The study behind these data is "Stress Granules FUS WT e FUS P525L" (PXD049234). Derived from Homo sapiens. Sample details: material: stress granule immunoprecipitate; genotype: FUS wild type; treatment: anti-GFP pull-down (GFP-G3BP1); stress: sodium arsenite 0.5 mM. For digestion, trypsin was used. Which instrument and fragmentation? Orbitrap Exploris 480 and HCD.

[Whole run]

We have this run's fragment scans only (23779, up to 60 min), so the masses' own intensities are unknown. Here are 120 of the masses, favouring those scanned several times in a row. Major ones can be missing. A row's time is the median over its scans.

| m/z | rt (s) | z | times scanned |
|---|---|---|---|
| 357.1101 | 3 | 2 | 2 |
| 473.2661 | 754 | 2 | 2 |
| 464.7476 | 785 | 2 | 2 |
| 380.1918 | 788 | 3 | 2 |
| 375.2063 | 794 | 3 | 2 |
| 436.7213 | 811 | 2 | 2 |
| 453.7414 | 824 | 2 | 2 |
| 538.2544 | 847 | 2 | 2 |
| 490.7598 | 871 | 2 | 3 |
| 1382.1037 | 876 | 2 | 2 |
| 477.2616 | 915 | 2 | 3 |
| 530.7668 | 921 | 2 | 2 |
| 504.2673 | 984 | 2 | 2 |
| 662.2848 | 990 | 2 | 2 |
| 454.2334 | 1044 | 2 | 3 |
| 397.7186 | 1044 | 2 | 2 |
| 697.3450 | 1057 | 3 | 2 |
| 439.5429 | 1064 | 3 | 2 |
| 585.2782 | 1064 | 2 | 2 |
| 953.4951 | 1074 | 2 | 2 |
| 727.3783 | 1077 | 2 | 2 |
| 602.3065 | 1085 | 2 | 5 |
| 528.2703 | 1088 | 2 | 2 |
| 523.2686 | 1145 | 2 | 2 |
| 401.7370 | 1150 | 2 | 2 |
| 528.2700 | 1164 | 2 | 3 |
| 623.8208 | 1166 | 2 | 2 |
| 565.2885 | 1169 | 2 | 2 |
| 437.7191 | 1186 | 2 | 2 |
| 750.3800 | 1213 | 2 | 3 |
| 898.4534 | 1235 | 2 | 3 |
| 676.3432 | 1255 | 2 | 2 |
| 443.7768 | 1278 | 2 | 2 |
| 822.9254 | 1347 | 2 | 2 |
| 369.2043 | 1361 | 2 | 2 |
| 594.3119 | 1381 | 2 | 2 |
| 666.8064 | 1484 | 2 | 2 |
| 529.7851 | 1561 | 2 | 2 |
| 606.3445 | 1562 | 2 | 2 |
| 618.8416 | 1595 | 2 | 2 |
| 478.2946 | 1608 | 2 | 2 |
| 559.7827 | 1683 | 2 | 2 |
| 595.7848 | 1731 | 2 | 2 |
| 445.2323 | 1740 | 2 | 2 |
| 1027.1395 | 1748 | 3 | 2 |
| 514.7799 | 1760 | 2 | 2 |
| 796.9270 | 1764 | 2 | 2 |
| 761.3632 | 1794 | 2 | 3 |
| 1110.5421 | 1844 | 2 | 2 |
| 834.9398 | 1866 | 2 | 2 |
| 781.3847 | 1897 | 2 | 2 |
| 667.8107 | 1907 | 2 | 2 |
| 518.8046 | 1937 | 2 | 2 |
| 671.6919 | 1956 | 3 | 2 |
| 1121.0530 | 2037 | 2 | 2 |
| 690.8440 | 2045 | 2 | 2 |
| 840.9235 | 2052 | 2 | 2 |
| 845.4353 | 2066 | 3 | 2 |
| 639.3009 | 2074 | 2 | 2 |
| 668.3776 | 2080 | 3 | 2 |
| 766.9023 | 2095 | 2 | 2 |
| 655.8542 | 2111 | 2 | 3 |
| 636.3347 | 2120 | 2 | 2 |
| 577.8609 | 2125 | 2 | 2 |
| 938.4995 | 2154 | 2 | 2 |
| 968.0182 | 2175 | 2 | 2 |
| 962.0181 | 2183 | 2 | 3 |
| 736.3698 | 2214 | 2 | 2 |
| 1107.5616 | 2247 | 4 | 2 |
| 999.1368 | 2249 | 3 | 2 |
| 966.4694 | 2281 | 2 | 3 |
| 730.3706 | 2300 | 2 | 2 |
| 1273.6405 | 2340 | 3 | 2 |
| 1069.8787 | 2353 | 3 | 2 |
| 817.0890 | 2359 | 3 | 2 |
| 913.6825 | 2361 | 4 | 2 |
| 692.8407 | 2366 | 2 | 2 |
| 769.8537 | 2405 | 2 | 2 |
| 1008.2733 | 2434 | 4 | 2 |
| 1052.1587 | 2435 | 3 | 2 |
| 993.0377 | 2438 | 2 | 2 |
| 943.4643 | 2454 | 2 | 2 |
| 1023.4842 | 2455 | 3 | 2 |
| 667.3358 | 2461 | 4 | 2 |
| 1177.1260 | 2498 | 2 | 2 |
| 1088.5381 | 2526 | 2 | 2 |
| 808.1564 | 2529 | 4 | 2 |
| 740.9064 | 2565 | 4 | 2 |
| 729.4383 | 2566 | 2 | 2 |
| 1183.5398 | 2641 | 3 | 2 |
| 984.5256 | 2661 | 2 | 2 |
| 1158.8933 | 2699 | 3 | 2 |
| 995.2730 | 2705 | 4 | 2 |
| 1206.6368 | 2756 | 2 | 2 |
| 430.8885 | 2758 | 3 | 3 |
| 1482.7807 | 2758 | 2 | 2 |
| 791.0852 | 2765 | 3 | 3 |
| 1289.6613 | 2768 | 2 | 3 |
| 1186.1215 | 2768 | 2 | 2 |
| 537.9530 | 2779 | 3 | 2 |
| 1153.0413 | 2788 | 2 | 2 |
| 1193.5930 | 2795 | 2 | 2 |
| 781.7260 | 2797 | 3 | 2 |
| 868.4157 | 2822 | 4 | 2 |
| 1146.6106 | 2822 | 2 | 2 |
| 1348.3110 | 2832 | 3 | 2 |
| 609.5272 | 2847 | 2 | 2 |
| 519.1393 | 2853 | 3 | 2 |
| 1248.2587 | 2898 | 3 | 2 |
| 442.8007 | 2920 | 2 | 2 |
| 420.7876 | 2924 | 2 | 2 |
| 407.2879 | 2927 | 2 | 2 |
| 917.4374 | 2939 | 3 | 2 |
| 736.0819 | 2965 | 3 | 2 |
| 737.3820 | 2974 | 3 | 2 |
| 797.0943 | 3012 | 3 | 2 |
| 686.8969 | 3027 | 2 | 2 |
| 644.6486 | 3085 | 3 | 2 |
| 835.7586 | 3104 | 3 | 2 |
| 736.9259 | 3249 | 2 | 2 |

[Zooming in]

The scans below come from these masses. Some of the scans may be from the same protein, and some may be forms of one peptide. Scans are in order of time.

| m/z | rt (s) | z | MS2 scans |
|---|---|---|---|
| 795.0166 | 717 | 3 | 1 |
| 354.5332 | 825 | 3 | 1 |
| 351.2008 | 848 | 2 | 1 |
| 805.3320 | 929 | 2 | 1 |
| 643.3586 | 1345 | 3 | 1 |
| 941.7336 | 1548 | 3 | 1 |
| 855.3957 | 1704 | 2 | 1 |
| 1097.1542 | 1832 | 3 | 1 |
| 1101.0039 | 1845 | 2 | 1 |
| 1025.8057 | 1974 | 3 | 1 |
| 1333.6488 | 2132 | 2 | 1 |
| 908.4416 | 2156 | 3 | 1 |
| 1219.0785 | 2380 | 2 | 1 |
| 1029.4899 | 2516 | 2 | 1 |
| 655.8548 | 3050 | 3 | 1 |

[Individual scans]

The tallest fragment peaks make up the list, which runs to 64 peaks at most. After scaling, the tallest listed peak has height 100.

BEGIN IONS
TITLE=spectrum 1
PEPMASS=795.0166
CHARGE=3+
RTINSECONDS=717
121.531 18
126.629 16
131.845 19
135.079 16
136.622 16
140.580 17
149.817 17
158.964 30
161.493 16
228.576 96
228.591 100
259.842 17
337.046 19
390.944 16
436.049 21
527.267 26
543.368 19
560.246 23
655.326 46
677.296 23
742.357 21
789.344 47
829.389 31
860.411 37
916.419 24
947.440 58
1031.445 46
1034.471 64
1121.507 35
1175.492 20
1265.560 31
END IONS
Annotated peaks:
| m/z | ion |
|---|---|
| 527.267 | b4+ |
| 655.326 | b5+ |
| 742.357 | b6+ |
| 789.344 | precursor-NH3+++ |
| 829.389 | b7+ |
| 860.411 | y7+ |
| 916.419 | b8+ |
| 947.440 | y8+ |
| 1031.445 | b9+ |
| 1034.471 | y9+ |
| 1121.507 | y10+ |
| 1175.492 | b11+ |
| 1265.560 | y12+ |
Putative IDs:
- RQNQQSSSDSGSSSSSEDERPK [0.99]
From: Serine/arginine repetitive matrix protein 1 (SRRM1, Q8IYB3)

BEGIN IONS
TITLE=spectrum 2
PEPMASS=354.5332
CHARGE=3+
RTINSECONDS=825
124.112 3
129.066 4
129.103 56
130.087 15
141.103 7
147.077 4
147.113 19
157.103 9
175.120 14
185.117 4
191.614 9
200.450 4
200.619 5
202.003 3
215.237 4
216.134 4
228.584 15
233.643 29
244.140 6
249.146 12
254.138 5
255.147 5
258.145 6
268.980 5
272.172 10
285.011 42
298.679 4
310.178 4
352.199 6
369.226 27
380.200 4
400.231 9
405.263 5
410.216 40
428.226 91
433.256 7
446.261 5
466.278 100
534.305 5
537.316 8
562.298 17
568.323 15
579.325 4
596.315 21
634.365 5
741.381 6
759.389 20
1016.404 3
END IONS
Annotated peaks:
| m/z | ion |
|---|---|
| 175.120 | y1+ |
| 185.117 | y3++ |
| 233.643 | y4++ |
| 244.140 | b2+ |
| 254.138 | b5-H2O++ |
| 255.147 | y2-NH3+ |
| 272.172 | y2+ |
| 352.199 | y3-NH3+ |
| 369.226 | y3+ |
| 400.231 | a4+ |
| 410.216 | b4-H2O+ |
| 428.226 | b4+ |
| 466.278 | y4+ |
| 537.316 | y5+ |
| 568.323 | a6+ |
| 596.315 | b6+ |
| 634.365 | y6+ |
Putative IDs:
- RSPSPAPPPR [0.99]
From: Serine/arginine repetitive matrix protein 1 (SRRM1, Q8IYB3)

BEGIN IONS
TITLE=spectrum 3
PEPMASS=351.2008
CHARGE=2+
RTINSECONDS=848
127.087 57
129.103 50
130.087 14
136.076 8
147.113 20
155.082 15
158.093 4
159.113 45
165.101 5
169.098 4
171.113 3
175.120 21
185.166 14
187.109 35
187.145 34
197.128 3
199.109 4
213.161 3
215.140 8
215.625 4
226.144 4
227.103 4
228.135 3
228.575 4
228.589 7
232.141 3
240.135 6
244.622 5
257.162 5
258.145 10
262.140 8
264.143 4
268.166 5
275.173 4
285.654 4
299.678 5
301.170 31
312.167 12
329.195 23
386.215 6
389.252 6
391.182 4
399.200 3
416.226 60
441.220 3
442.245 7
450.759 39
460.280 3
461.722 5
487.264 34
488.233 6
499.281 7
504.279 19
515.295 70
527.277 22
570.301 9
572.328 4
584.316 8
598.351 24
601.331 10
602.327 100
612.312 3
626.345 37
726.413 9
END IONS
Annotated peaks:
| m/z | ion |
|---|---|
| 127.087 | int PG-CO |
| 155.082 | int PG |
| 158.093 | y1-NH3+ |
| 159.113 | a2+ |
| 169.098 | b2-H2O+ |
| 175.120 | y1+ |
| 187.109 | b2+ |
| 232.141 | y2+ |
| 268.166 | b3-H2O+ |
| 312.167 | y3-NH3+ |
| 329.195 | y3+ |
| 399.200 | y4-NH3+ |
| 416.226 | y4+ |
| 515.295 | y5+ |
| 584.316 | y6-H2O+ |
| 602.327 | y6+ |
Putative IDs:
- VSVSPGR [0.99]
From: Serine/arginine repetitive matrix protein 1 (SRRM1, Q8IYB3)

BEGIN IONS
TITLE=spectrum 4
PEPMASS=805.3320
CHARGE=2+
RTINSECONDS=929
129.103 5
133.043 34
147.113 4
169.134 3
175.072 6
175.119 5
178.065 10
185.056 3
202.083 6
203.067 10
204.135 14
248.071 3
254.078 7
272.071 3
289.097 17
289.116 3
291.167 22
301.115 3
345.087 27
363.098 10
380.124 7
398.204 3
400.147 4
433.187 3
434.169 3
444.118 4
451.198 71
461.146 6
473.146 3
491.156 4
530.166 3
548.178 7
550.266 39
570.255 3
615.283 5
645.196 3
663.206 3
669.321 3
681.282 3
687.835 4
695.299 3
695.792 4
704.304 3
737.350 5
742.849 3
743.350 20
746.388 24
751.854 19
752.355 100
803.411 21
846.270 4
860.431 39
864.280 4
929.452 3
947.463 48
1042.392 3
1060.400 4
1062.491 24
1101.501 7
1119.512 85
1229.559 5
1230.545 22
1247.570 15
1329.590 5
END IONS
Annotated peaks:
| m/z | ion |
|---|---|
| 129.103 | y1-H2O+ |
| 133.043 | imm(C(cam)) |
| 147.113 | y1+ |
| 175.072 | a2+ |
| 185.056 | b2-H2O+ |
| 202.083 | int SGG |
| 203.067 | b2+ |
| 204.135 | y2+ |
| 248.071 | int SC[+57.0215] |
| 289.097 | int C[+57.0215]Q |
| 291.167 | y3+ |
| 301.115 | int QGD |
| 345.087 | b3-H2O+ |
| 363.098 | b3+ |
| 433.187 | y4-H2O+ |
| 434.169 | y4-NH3+ |
| 451.198 | y4+ |
| 461.146 | int C[+57.0215]QGD |
| 473.146 | b4-H2O+ |
| 491.156 | b4+ |
| 530.166 | b5-H2O+ |
| 548.178 | b5+ |
| 550.266 | y5+ |
| 615.283 | y13-H2O++ |
| 645.196 | b6-H2O+ |
| 663.206 | b6+ |
| 695.299 | y14-H2O++ |
| 695.792 | y14-NH3++ |
| 704.304 | y14++ |
| 746.388 | y7+ |
| 803.411 | y8+ |
| 846.270 | b9-H2O+ |
| 860.431 | y9+ |
| 864.280 | b9+ |
| 929.452 | y10-H2O+ |
| 947.463 | y10+ |
| 1042.392 | b11-H2O+ |
| 1060.400 | b11+ |
| 1062.491 | y11+ |
| 1101.501 | y12-H2O+ |
| 1119.512 | y12+ |
| 1229.559 | y13-H2O+ |
| 1230.545 | y13-NH3+ |
| 1247.570 | y13+ |
Putative IDs:
- DSC[+57.0215]QGDSGGPVVC[+57.0215]SGK [0.99]
From: Serine protease 1 (PRSS1, P00760, Bos taurus), a common contaminant

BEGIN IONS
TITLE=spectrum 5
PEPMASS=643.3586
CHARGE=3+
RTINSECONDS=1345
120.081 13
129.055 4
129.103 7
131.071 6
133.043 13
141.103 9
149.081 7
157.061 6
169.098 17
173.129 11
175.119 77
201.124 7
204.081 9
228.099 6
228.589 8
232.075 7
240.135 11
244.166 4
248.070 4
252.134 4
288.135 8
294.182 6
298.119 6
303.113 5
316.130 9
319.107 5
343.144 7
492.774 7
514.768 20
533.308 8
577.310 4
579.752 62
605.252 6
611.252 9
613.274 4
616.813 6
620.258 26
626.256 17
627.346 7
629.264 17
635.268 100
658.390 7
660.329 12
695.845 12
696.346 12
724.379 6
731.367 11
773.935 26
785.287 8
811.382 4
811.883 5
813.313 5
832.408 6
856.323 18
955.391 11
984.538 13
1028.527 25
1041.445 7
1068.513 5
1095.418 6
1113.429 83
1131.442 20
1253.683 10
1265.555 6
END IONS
Annotated peaks:
| m/z | ion |
|---|---|
| 129.103 | y1-H2O+ |
| 240.135 | b3+ |
| 244.166 | y2+ |
| 294.182 | y5++ |
| 627.346 | y12++ |
| 658.390 | y6+ |
| 773.935 | y15++ |
| 1253.683 | y12+ |
Putative IDs:
- AAPAAPPVPAANEIATNKPK [0.90]
From: Trophinin (TRO, Q12816)

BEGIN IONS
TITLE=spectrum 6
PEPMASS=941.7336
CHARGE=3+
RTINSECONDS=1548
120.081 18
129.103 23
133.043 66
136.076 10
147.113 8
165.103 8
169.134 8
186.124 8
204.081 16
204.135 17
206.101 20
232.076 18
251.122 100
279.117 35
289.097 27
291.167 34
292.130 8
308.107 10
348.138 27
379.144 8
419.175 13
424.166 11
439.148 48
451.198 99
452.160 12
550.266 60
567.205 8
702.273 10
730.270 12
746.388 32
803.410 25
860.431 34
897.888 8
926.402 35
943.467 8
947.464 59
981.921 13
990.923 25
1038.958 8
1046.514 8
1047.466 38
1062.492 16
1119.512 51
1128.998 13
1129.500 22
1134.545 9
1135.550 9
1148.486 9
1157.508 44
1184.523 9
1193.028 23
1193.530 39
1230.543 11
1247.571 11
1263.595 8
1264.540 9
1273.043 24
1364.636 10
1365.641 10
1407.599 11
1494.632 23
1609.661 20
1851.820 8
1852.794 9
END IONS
Relative to scan 4, the neutral mass is about 1213.53 Da heavier. Shared peaks include that scan's y5+, y7+, y8+, y9+, y10+, y11+, y12+ and y13+.
Annotated peaks:
| m/z | ion |
|---|---|
| 120.081 | imm(F) |
| 129.103 | y1-H2O+ |
| 133.043 | imm(C(cam)) |
| 136.076 | imm(Y) |
| 147.113 | y1+ |
| 186.124 | y2-H2O+ |
| 204.081 | int C[+57.0215]A-CO |
| 204.135 | y2+ |
| 232.076 | int C[+57.0215]A |
| 251.122 | a2+ |
| 279.117 | b2+ |
| 289.097 | int C[+57.0215]Q |
| 291.167 | y3+ |
| 292.130 | int AGY |
| 308.107 | int FC[+57.0215] |
| 379.144 | int FC[+57.0215]A |
| 439.148 | b3+ |
| 451.198 | y4+ |
| 452.160 | int C[+57.0215]AGY |
| 550.266 | y5+ |
| 567.205 | b5+ |
| 702.273 | a6+ |
| 730.270 | b6+ |
| 746.388 | y7+ |
| 803.410 | y8+ |
| 860.431 | y9+ |
| 897.888 | y18++ |
| 926.402 | y19++ |
| 947.464 | y10+ |
| 981.921 | y20-H2O++ |
| 990.923 | y20++ |
| 1038.958 | y21-NH3++ |
| 1047.466 | y21++ |
| 1062.492 | y11+ |
| 1119.512 | y12+ |
| 1128.998 | y22++ |
| 1129.500 | y22++ 13C |
| 1157.508 | y23++ |
| 1184.523 | y24-NH3++ |
| 1193.028 | y24++ |
| 1193.530 | y24++ 13C |
| 1230.543 | y13-NH3+ |
| 1247.571 | y13+ |
| 1264.540 | y25-NH3++ |
| 1273.043 | y25++ |
| 1407.599 | y14+ |
| 1494.632 | y15+ |
| 1609.661 | y16+ |
Putative IDs:
- MFC[+57.0215]AGYLEGGKDSC[+57.0215]QGDSGGPVVC[+57.0215]SGK [0.99]
From: Serine protease 1 (PRSS1, P00760, Bos taurus), a common contaminant

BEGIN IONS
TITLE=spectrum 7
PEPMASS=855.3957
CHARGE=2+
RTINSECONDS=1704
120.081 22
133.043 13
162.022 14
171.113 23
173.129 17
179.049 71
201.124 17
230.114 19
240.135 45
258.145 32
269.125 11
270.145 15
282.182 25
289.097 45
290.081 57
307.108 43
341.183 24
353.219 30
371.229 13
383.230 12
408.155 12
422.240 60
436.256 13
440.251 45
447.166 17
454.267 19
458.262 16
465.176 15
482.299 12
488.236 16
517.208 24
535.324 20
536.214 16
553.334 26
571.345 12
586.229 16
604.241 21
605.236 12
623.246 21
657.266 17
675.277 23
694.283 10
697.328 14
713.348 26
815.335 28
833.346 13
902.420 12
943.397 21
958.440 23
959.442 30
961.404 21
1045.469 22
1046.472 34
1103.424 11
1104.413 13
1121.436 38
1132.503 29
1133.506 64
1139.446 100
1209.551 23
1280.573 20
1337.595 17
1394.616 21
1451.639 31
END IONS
Annotated peaks:
| m/z | ion |
|---|---|
| 133.043 | imm(C(cam)) |
| 171.113 | b2+ |
| 173.129 | int SI-CO |
| 179.049 | y1+ |
| 201.124 | int SI |
| 230.114 | int TQ |
| 240.135 | b3-H2O+ |
| 258.145 | b3+ |
| 289.097 | y2-H2O+ |
| 290.081 | y2-NH3+ |
| 307.108 | y2+ |
| 353.219 | b4-H2O+ |
| 371.229 | b4+ |
| 408.155 | y3+ |
| 440.251 | b5-H2O+ |
| 447.166 | y4-H2O+ |
| 458.262 | b5+ |
| 465.176 | y4+ |
| 517.208 | int PTSC[+57.0215]A |
| 536.214 | y5+ |
| 553.334 | b6-H2O+ |
| 571.345 | b6+ |
| 604.241 | int PTSC[+57.0215]AS |
| 605.236 | y6-H2O+ |
| 623.246 | y6+ |
| 694.283 | y7+ |
| 1121.436 | y11-H2O+ |
| 1139.446 | y11+ |
Putative IDs:
- VASISLPTSC[+57.0215]ASAGTQC[+57.0215] [0.99]
From: Serine protease 1 (PRSS1, P00760, Bos taurus), a common contaminant

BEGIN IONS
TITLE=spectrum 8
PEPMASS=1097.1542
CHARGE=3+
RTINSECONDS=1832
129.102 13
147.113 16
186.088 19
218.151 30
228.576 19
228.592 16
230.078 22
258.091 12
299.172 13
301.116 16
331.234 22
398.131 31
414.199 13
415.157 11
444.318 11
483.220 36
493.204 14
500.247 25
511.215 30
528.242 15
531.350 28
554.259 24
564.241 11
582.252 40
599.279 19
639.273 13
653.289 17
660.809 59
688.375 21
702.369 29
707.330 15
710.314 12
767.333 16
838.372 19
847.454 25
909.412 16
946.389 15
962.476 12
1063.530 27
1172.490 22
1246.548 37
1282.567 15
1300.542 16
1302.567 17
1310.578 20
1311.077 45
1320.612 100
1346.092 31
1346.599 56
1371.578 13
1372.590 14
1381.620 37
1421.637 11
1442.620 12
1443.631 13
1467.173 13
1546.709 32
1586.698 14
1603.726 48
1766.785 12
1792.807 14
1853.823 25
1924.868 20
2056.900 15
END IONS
Annotated peaks:
| m/z | ion |
|---|---|
| 129.102 | y1-H2O+ |
| 147.113 | y1+ |
| 186.088 | b2+ |
| 218.151 | y2+ |
| 230.078 | int ND |
| 258.091 | int PC[+57.0215] |
| 299.172 | int GGLA |
| 301.116 | b3+ |
| 331.234 | y3+ |
| 398.131 | b5-NH3+ |
| 415.157 | b5+ |
| 444.318 | y4+ |
| 500.247 | a6+ |
| 511.215 | b6-NH3+ |
| 528.242 | b6+ |
| 531.350 | y5+ |
| 582.252 | b7-NH3+ |
| 599.279 | b7+ |
| 639.273 | int PAMHMA |
| 653.289 | b8-NH3+ |
| 660.809 | y12++ |
| 710.314 | b9-NH3+ |
| 847.454 | y8+ |
| 962.476 | y9+ |
| 1063.530 | y10+ |
| 1246.548 | y23++ |
| 1310.578 | y25++ |
| 1311.077 | y25++ 13C |
| 1320.612 | y12+ |
| 1346.092 | y26++ |
| 1346.599 | y26++ 13C |
| 1381.620 | y27++ |
| 1546.709 | y14+ |
| 1586.698 | y15-NH3+ |
| 1603.726 | y15+ |
| 1766.785 | y16+ |
| 1853.823 | y17+ |
| 1924.868 | y18+ |
Putative IDs:
- ANDGGLAAGAPAMHMASYGPEPC[+57.0215]TDNSDSLIAK [0.98]
From: A-kinase anchor protein 8 (AKAP8, O43823)

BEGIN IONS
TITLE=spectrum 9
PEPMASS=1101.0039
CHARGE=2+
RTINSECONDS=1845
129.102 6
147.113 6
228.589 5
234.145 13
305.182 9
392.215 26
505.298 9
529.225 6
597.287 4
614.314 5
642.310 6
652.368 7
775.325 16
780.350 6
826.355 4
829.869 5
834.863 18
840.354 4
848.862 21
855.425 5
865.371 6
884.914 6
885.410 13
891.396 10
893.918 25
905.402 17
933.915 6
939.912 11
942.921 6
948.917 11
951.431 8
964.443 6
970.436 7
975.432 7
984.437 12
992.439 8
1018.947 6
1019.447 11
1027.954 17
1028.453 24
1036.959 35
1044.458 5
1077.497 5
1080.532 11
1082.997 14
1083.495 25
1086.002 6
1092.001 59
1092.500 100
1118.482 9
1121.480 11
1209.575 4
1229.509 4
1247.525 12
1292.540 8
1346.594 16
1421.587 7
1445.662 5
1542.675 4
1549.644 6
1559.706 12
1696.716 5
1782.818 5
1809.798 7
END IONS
Annotated peaks:
| m/z | ion |
|---|---|
| 129.102 | y1-H2O+ |
| 147.113 | y1+ |
| 234.145 | y2+ |
| 305.182 | y3+ |
| 392.215 | y4+ |
| 505.298 | y5+ |
| 529.225 | b5+ |
| 614.314 | a6+ |
| 642.310 | b6+ |
| 652.368 | y6+ |
| 780.350 | y14++ |
| 855.425 | b8+ |
| 884.914 | y16-H2O++ |
| 885.410 | y16-NH3++ |
| 893.918 | y16++ |
| 942.921 | y17-NH3++ |
| 951.431 | y17++ |
| 1044.458 | y19++ |
| 1080.532 | y10+ |
| 1092.001 | precursor-H2O++ |
| 1092.500 | precursor-NH3++ |
| 1121.480 | b10+ |
| 1229.509 | y11-H2O+ |
| 1247.525 | y11+ |
| 1292.540 | b12+ |
| 1346.594 | y12+ |
| 1421.587 | b13+ |
| 1445.662 | y13+ |
| 1542.675 | y14-NH3+ |
| 1549.644 | b14+ |
| 1559.706 | y14+ |
| 1696.716 | b15+ |
| 1809.798 | b16+ |
Putative IDs:
- LGEDNINVVEGNEQFISASK + a calcium ion in place of two protons (+37.947 Da) (site open) [0.90]
From: Serine protease 1 (PRSS1, P00760, Bos taurus), a common contaminant

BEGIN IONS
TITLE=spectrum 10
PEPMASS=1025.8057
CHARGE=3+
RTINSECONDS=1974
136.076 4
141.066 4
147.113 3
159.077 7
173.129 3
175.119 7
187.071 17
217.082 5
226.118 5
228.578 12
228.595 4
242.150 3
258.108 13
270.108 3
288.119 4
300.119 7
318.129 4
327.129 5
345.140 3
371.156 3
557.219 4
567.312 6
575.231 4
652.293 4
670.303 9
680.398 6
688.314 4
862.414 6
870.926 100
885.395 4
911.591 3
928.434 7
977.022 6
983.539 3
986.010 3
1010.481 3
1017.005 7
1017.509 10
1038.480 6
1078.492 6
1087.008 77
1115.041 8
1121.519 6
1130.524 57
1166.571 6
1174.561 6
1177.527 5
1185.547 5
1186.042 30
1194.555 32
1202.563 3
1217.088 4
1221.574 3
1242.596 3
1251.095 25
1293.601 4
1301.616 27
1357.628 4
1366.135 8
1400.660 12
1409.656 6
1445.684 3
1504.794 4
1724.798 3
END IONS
Annotated peaks:
| m/z | ion |
|---|---|
| 136.076 | imm(Y) |
| 159.077 | a2+ |
| 175.119 | y1+ |
| 187.071 | b2+ |
| 217.082 | int SE |
| 242.150 | int LQ |
| 258.108 | b3+ |
| 270.108 | int EAS-H2O |
| 288.119 | int EAS |
| 300.119 | int DPS |
| 318.129 | int SET |
| 327.129 | b4-H2O+ |
| 345.140 | b4+ |
| 557.219 | b6-H2O+ |
| 575.231 | b6+ |
| 670.303 | b7-H2O+ |
| 688.314 | b7+ |
| 862.414 | y14-NH3++ |
| 870.926 | y14++ |
| 885.395 | b9-H2O+ |
| 928.434 | y15++ |
| 1038.480 | y17++ |
| 1078.492 | y18-NH3++ |
| 1087.008 | y18++ |
| 1121.519 | y19-H2O++ |
| 1130.524 | y19++ |
| 1174.561 | y9+ |
| 1185.547 | y20-H2O++ |
| 1186.042 | y20-NH3++ |
| 1194.555 | y20++ |
| 1251.095 | y21++ |
| 1301.616 | y22++ |
| 1357.628 | y23-NH3++ |
| 1366.135 | y23++ |
| 1400.660 | y11+ |
| 1409.656 | y24++ |
Putative IDs:
- GEASETLQSPGYDPSRPESFFQQSFQR [0.99]
From: Membrane-associated tyrosine- and threonine-specific cdc2-inhibitory kinase (PKMYT1, Q99640)

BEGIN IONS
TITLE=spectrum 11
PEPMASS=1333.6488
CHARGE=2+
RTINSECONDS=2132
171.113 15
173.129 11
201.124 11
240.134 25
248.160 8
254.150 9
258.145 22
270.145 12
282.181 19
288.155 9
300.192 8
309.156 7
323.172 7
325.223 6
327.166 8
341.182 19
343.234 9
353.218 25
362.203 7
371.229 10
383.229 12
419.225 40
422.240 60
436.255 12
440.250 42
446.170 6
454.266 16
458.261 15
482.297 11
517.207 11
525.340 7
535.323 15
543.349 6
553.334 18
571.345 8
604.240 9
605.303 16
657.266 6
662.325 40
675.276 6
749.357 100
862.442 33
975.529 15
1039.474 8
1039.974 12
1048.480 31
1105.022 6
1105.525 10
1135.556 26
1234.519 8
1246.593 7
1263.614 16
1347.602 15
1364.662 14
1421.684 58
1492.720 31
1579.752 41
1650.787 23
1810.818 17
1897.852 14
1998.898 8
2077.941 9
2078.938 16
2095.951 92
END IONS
Relative to scan 7, the neutral mass is about 956.51 Da heavier. Recurring here: that scan's b2+, b3+, b4+, b5+ and b6+. Moved by the same mass: that scan's y1+ to 1135.556 (y10+ here), y2+ to 1263.614 (y11+ here), y3+ to 1364.662 (y12+ here), y4+ to 1421.684 (y13+ here), y5+ to 1492.720 (y14+ here).
Annotated peaks:
| m/z | ion |
|---|---|
| 171.113 | b2+ |
| 173.129 | int SI-CO |
| 201.124 | int SI |
| 240.134 | b3-H2O+ |
| 248.160 | y2+ |
| 258.145 | b3+ |
| 270.145 | int SIS-H2O |
| 288.155 | int SIS |
| 343.234 | a4+ |
| 353.218 | b4-H2O+ |
| 362.203 | y3+ |
| 371.229 | b4+ |
| 419.225 | y4+ |
| 440.250 | b5-H2O+ |
| 446.170 | int PTSC[+57.0215] |
| 458.261 | b5+ |
| 517.207 | int PTSC[+57.0215]A |
| 543.349 | a6+ |
| 553.334 | b6-H2O+ |
| 571.345 | b6+ |
| 604.240 | int PTSC[+57.0215]AS |
| 605.303 | y5+ |
| 662.325 | y6+ |
| 749.357 | y7+ |
| 862.442 | y8+ |
| 975.529 | y9+ |
| 1039.474 | y20-H2O++ |
| 1039.974 | y20-NH3++ |
| 1048.480 | y20++ |
| 1105.022 | y21++ |
| 1105.525 | y21++ 13C |
| 1135.556 | y10+ |
| 1246.593 | y11-NH3+ |
| 1263.614 | y11+ |
| 1364.662 | y12+ |
| 1421.684 | y13+ |
| 1492.720 | y14+ |
| 1579.752 | y15+ |
| 1650.787 | y16+ |
| 1810.818 | y17+ |
| 1897.852 | y18+ |
| 1998.898 | y19+ |
| 2077.941 | y20-H2O+ |
| 2078.938 | y20-NH3+ |
| 2095.951 | y20+ |
Putative IDs:
- VASISLPTSC[+57.0215]ASAGTQC[+57.0215]LISGWGNTK [0.99]
From: Serine protease 1 (PRSS1, P00760, Bos taurus), a common contaminant

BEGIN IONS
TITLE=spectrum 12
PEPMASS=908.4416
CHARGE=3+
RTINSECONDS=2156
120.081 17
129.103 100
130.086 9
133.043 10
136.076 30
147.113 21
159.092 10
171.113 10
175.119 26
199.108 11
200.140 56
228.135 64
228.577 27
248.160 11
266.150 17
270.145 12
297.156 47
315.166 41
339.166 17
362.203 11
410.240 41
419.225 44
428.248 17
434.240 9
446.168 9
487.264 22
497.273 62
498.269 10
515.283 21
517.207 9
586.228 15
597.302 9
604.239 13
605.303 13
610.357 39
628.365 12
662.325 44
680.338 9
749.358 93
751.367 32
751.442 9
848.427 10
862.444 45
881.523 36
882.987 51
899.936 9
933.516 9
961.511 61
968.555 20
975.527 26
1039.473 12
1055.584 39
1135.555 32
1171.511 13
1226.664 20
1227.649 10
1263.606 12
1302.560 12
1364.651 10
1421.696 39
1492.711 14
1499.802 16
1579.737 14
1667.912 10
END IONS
Against scan 11, the neutral mass is about 57.02 Da heavier. Recurring here: scan 11's y8+, y9+, y10+, y11+, y12+, y13+, y14+ and y15+. Moved by the same mass: that scan's b2+ to 228.135, b3+ to 315.166, b4+ to 428.248, b5+ to 515.283, b6+ to 628.365.
Annotated peaks:
| m/z | ion |
|---|---|
| 129.103 | a1+ |
| 130.086 | y1-NH3+ |
| 133.043 | imm(C(cam)) |
| 147.113 | y1+ |
| 159.092 | imm(W) |
| 171.113 | int PT-CO |
| 199.108 | int PT |
| 200.140 | a2+ |
| 228.135 | b2+ |
| 248.160 | y2+ |
| 297.156 | b3-H2O+ |
| 315.166 | b3+ |
| 362.203 | y3+ |
| 410.240 | b4-H2O+ |
| 419.225 | y4+ |
| 428.248 | b4+ |
| 446.168 | int PTSC[+57.0215] |
| 497.273 | b5-H2O+ |
| 515.283 | b5+ |
| 517.207 | int PTSC[+57.0215]A |
| 604.239 | int PTSC[+57.0215]AS |
| 605.303 | y5+ |
| 610.357 | b6-H2O+ |
| 628.365 | b6+ |
| 662.325 | y6+ |
| 749.358 | y7+ |
| 862.444 | y8+ |
| 975.527 | y9+ |
| 1039.473 | y20-H2O++ |
| 1135.555 | y10+ |
| 1263.606 | y11+ |
| 1364.651 | y12+ |
| 1421.696 | y13+ |
| 1492.711 | y14+ |
| 1579.737 | y15+ |
Putative IDs:
- [+57.0215]-VASISLPTSC[+57.0215]ASAGTQC[+57.0215]LISGWGNTK [0.75]
From: Serine protease 1 (PRSS1, P00760, Bos taurus), a common contaminant, if the peptide is right

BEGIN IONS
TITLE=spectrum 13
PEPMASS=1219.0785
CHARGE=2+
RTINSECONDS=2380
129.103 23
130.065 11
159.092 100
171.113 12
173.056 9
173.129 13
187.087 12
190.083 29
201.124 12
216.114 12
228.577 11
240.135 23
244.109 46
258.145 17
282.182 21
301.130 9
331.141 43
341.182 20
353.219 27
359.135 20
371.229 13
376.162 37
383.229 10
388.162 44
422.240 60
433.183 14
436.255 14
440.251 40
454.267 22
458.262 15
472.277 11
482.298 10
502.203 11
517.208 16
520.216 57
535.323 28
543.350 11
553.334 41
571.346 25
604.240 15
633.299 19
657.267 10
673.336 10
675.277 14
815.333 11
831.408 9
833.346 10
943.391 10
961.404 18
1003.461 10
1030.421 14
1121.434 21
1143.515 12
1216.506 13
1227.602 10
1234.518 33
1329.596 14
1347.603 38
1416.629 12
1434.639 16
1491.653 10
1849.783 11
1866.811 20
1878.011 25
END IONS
Against scan 11, the neutral mass is about 229.14 Da lighter. Recurring here: that scan's b2+, b3+, b4+, b5+ and b6+. Moved by the same mass: that scan's y4+ to 190.083 (y2+ here), y5+ to 376.162 (y3+ here), y6+ to 433.183 (y4+ here), y7+ to 520.216 (y5+ here), y8+ to 633.299 (y6+ here).
Annotated peaks:
| m/z | ion |
|---|---|
| 159.092 | imm(W) |
| 171.113 | b2+ |
| 173.056 | y2-NH3+ |
| 173.129 | int SI-CO |
| 190.083 | y2+ |
| 201.124 | int SI |
| 216.114 | int GW-CO |
| 240.135 | b3-H2O+ |
| 244.109 | int GW |
| 258.145 | b3+ |
| 301.130 | int GWG |
| 331.141 | int SGW |
| 353.219 | b4-H2O+ |
| 359.135 | y3-NH3+ |
| 371.229 | b4+ |
| 376.162 | y3+ |
| 388.162 | int SGWG |
| 433.183 | y4+ |
| 440.251 | b5-H2O+ |
| 458.262 | b5+ |
| 502.203 | y5-H2O+ |
| 517.208 | int PTSC[+57.0215]A |
| 520.216 | y5+ |
| 543.350 | a6+ |
| 553.334 | b6-H2O+ |
| 571.346 | b6+ |
| 604.240 | int PTSC[+57.0215]AS |
| 633.299 | y6+ |
| 1227.602 | b13-H2O+ |
| 1849.783 | y18-NH3+ |
| 1866.811 | y18+ |
Putative IDs:
- VASISLPTSC[+57.0215]ASAGTQC[+57.0215]LISGWGN [0.90]
From: Serine protease 1 (PRSS1, P00760, Bos taurus), a common contaminant

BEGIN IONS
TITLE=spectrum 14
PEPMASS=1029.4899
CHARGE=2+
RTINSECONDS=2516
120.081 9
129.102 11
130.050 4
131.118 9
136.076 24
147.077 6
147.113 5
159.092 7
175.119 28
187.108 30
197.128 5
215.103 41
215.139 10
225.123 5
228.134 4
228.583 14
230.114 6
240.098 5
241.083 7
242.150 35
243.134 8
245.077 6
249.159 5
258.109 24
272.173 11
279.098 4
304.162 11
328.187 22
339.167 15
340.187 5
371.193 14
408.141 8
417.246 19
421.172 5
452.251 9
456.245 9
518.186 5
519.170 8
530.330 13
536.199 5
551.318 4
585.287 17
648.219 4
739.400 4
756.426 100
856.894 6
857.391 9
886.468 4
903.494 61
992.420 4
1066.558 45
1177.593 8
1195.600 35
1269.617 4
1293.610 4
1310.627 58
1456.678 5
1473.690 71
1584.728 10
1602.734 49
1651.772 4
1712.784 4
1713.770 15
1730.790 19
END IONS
Annotated peaks:
| m/z | ion |
|---|---|
| 120.081 | imm(F) |
| 136.076 | imm(Y) |
| 175.119 | y1+ |
| 187.108 | a2+ |
| 215.103 | b2+ |
| 215.139 | int EI-CO |
| 225.123 | int EI-H2O |
| 230.114 | int QE-CO |
| 240.098 | int QE-H2O |
| 242.150 | int IQ |
| 243.134 | int EI |
| 245.077 | int DE |
| 258.109 | int QE |
| 279.098 | int YD |
| 304.162 | y2+ |
| 328.187 | b3+ |
| 340.187 | int PEI |
| 371.193 | int IQE |
| 408.141 | int EYD |
| 417.246 | y3+ |
| 421.172 | int QEY |
| 456.245 | b4+ |
| 530.330 | y4+ |
| 536.199 | int QEYD |
| 585.287 | b5+ |
| 739.400 | y6-NH3+ |
| 756.426 | y6+ |
| 856.894 | y13-H2O++ |
| 857.391 | y13-NH3++ |
| 886.468 | y7-NH3+ |
| 903.494 | y7+ |
| 992.420 | b8+ |
| 1066.558 | y8+ |
| 1177.593 | y9-H2O+ |
| 1195.600 | y9+ |
| 1293.610 | y10-NH3+ |
| 1310.627 | y10+ |
| 1473.690 | y11+ |
| 1584.728 | y12-H2O+ |
| 1602.734 | y12+ |
| 1712.784 | y13-H2O+ |
| 1713.770 | y13-NH3+ |
| 1730.790 | y13+ |
Putative IDs:
- DVIQEYDEYFPEIIER [0.99]
From: Trophinin (TRO, Q12816)

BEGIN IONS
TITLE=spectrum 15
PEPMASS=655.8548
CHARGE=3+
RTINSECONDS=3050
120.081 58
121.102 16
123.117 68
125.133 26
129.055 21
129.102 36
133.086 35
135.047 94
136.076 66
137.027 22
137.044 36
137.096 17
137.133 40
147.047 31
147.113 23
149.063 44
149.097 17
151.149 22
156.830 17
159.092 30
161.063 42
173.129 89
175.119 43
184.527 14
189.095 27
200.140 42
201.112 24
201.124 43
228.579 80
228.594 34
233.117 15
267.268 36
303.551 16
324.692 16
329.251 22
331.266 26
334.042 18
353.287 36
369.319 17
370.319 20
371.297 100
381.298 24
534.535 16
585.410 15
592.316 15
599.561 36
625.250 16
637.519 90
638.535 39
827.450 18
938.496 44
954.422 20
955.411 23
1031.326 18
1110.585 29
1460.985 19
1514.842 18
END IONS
Annotated peaks: no ion series assigned
Putative IDs: none found

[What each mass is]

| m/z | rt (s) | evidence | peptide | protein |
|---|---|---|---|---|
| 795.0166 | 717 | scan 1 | RQNQQSSSDSGSSSSSEDERPK | SRRM1 |
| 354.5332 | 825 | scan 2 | RSPSPAPPPR | SRRM1 |
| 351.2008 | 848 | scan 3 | VSVSPGR | SRRM1 |
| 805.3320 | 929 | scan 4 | DSC[+57.0215]QGDSGGPVVC[+57.0215]SGK | PRSS1 of Bos taurus, a contaminant |
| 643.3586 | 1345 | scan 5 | AAPAAPPVPAANEIATNKPK | TRO |
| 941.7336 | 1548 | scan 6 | MFC[+57.0215]AGYLEGGKDSC[+57.0215]QGDSGGPVVC[+57.0215]SGK | PRSS1 of Bos taurus, a contaminant |
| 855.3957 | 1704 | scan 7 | VASISLPTSC[+57.0215]ASAGTQC[+57.0215] | PRSS1 of Bos taurus, a contaminant |
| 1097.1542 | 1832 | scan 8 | ANDGGLAAGAPAMHMASYGPEPC[+57.0215]TDNSDSLIAK | AKAP8 |
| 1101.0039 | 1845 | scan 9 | LGEDNINVVEGNEQFISASK with a calcium ion in place of two protons (+37.947 Da); the site is not settled | PRSS1 of Bos taurus, a contaminant |
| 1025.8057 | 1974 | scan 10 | GEASETLQSPGYDPSRPESFFQQSFQR | PKMYT1 |
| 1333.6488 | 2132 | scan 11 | VASISLPTSC[+57.0215]ASAGTQC[+57.0215]LISGWGNTK | PRSS1 of Bos taurus, a contaminant |
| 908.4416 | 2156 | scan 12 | [+57.0215]-VASISLPTSC[+57.0215]ASAGTQC[+57.0215]LISGWGNTK (uncertain) | PRSS1 of Bos taurus, a contaminant, if the peptide is right |
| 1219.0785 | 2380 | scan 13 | VASISLPTSC[+57.0215]ASAGTQC[+57.0215]LISGWGN | PRSS1 of Bos taurus, a contaminant |
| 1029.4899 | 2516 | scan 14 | DVIQEYDEYFPEIIER | TRO |
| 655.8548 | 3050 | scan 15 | unassigned | - |

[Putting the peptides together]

- Scans 1, 2 and 3: 3 peptides of Serine/arginine repetitive matrix protein 1 (SRRM1, Q8IYB3). These scans cover residues 428-434, 487-508 and 559-568 of its 904 residues.
- Scans 4, 6, 7, 9, 11 and 13: 6 peptides of Serine protease 1 (PRSS1, P00760, Bos taurus), a common contaminant. These scans cover residues 73-92, 123-148 and 183-209 of its 246 residues. Scan 12 may belong here too.
- Scans 5 and 14: 2 peptides of Trophinin (TRO, Q12816). These scans cover residues 82-101 and 473-488 of its 1431 residues.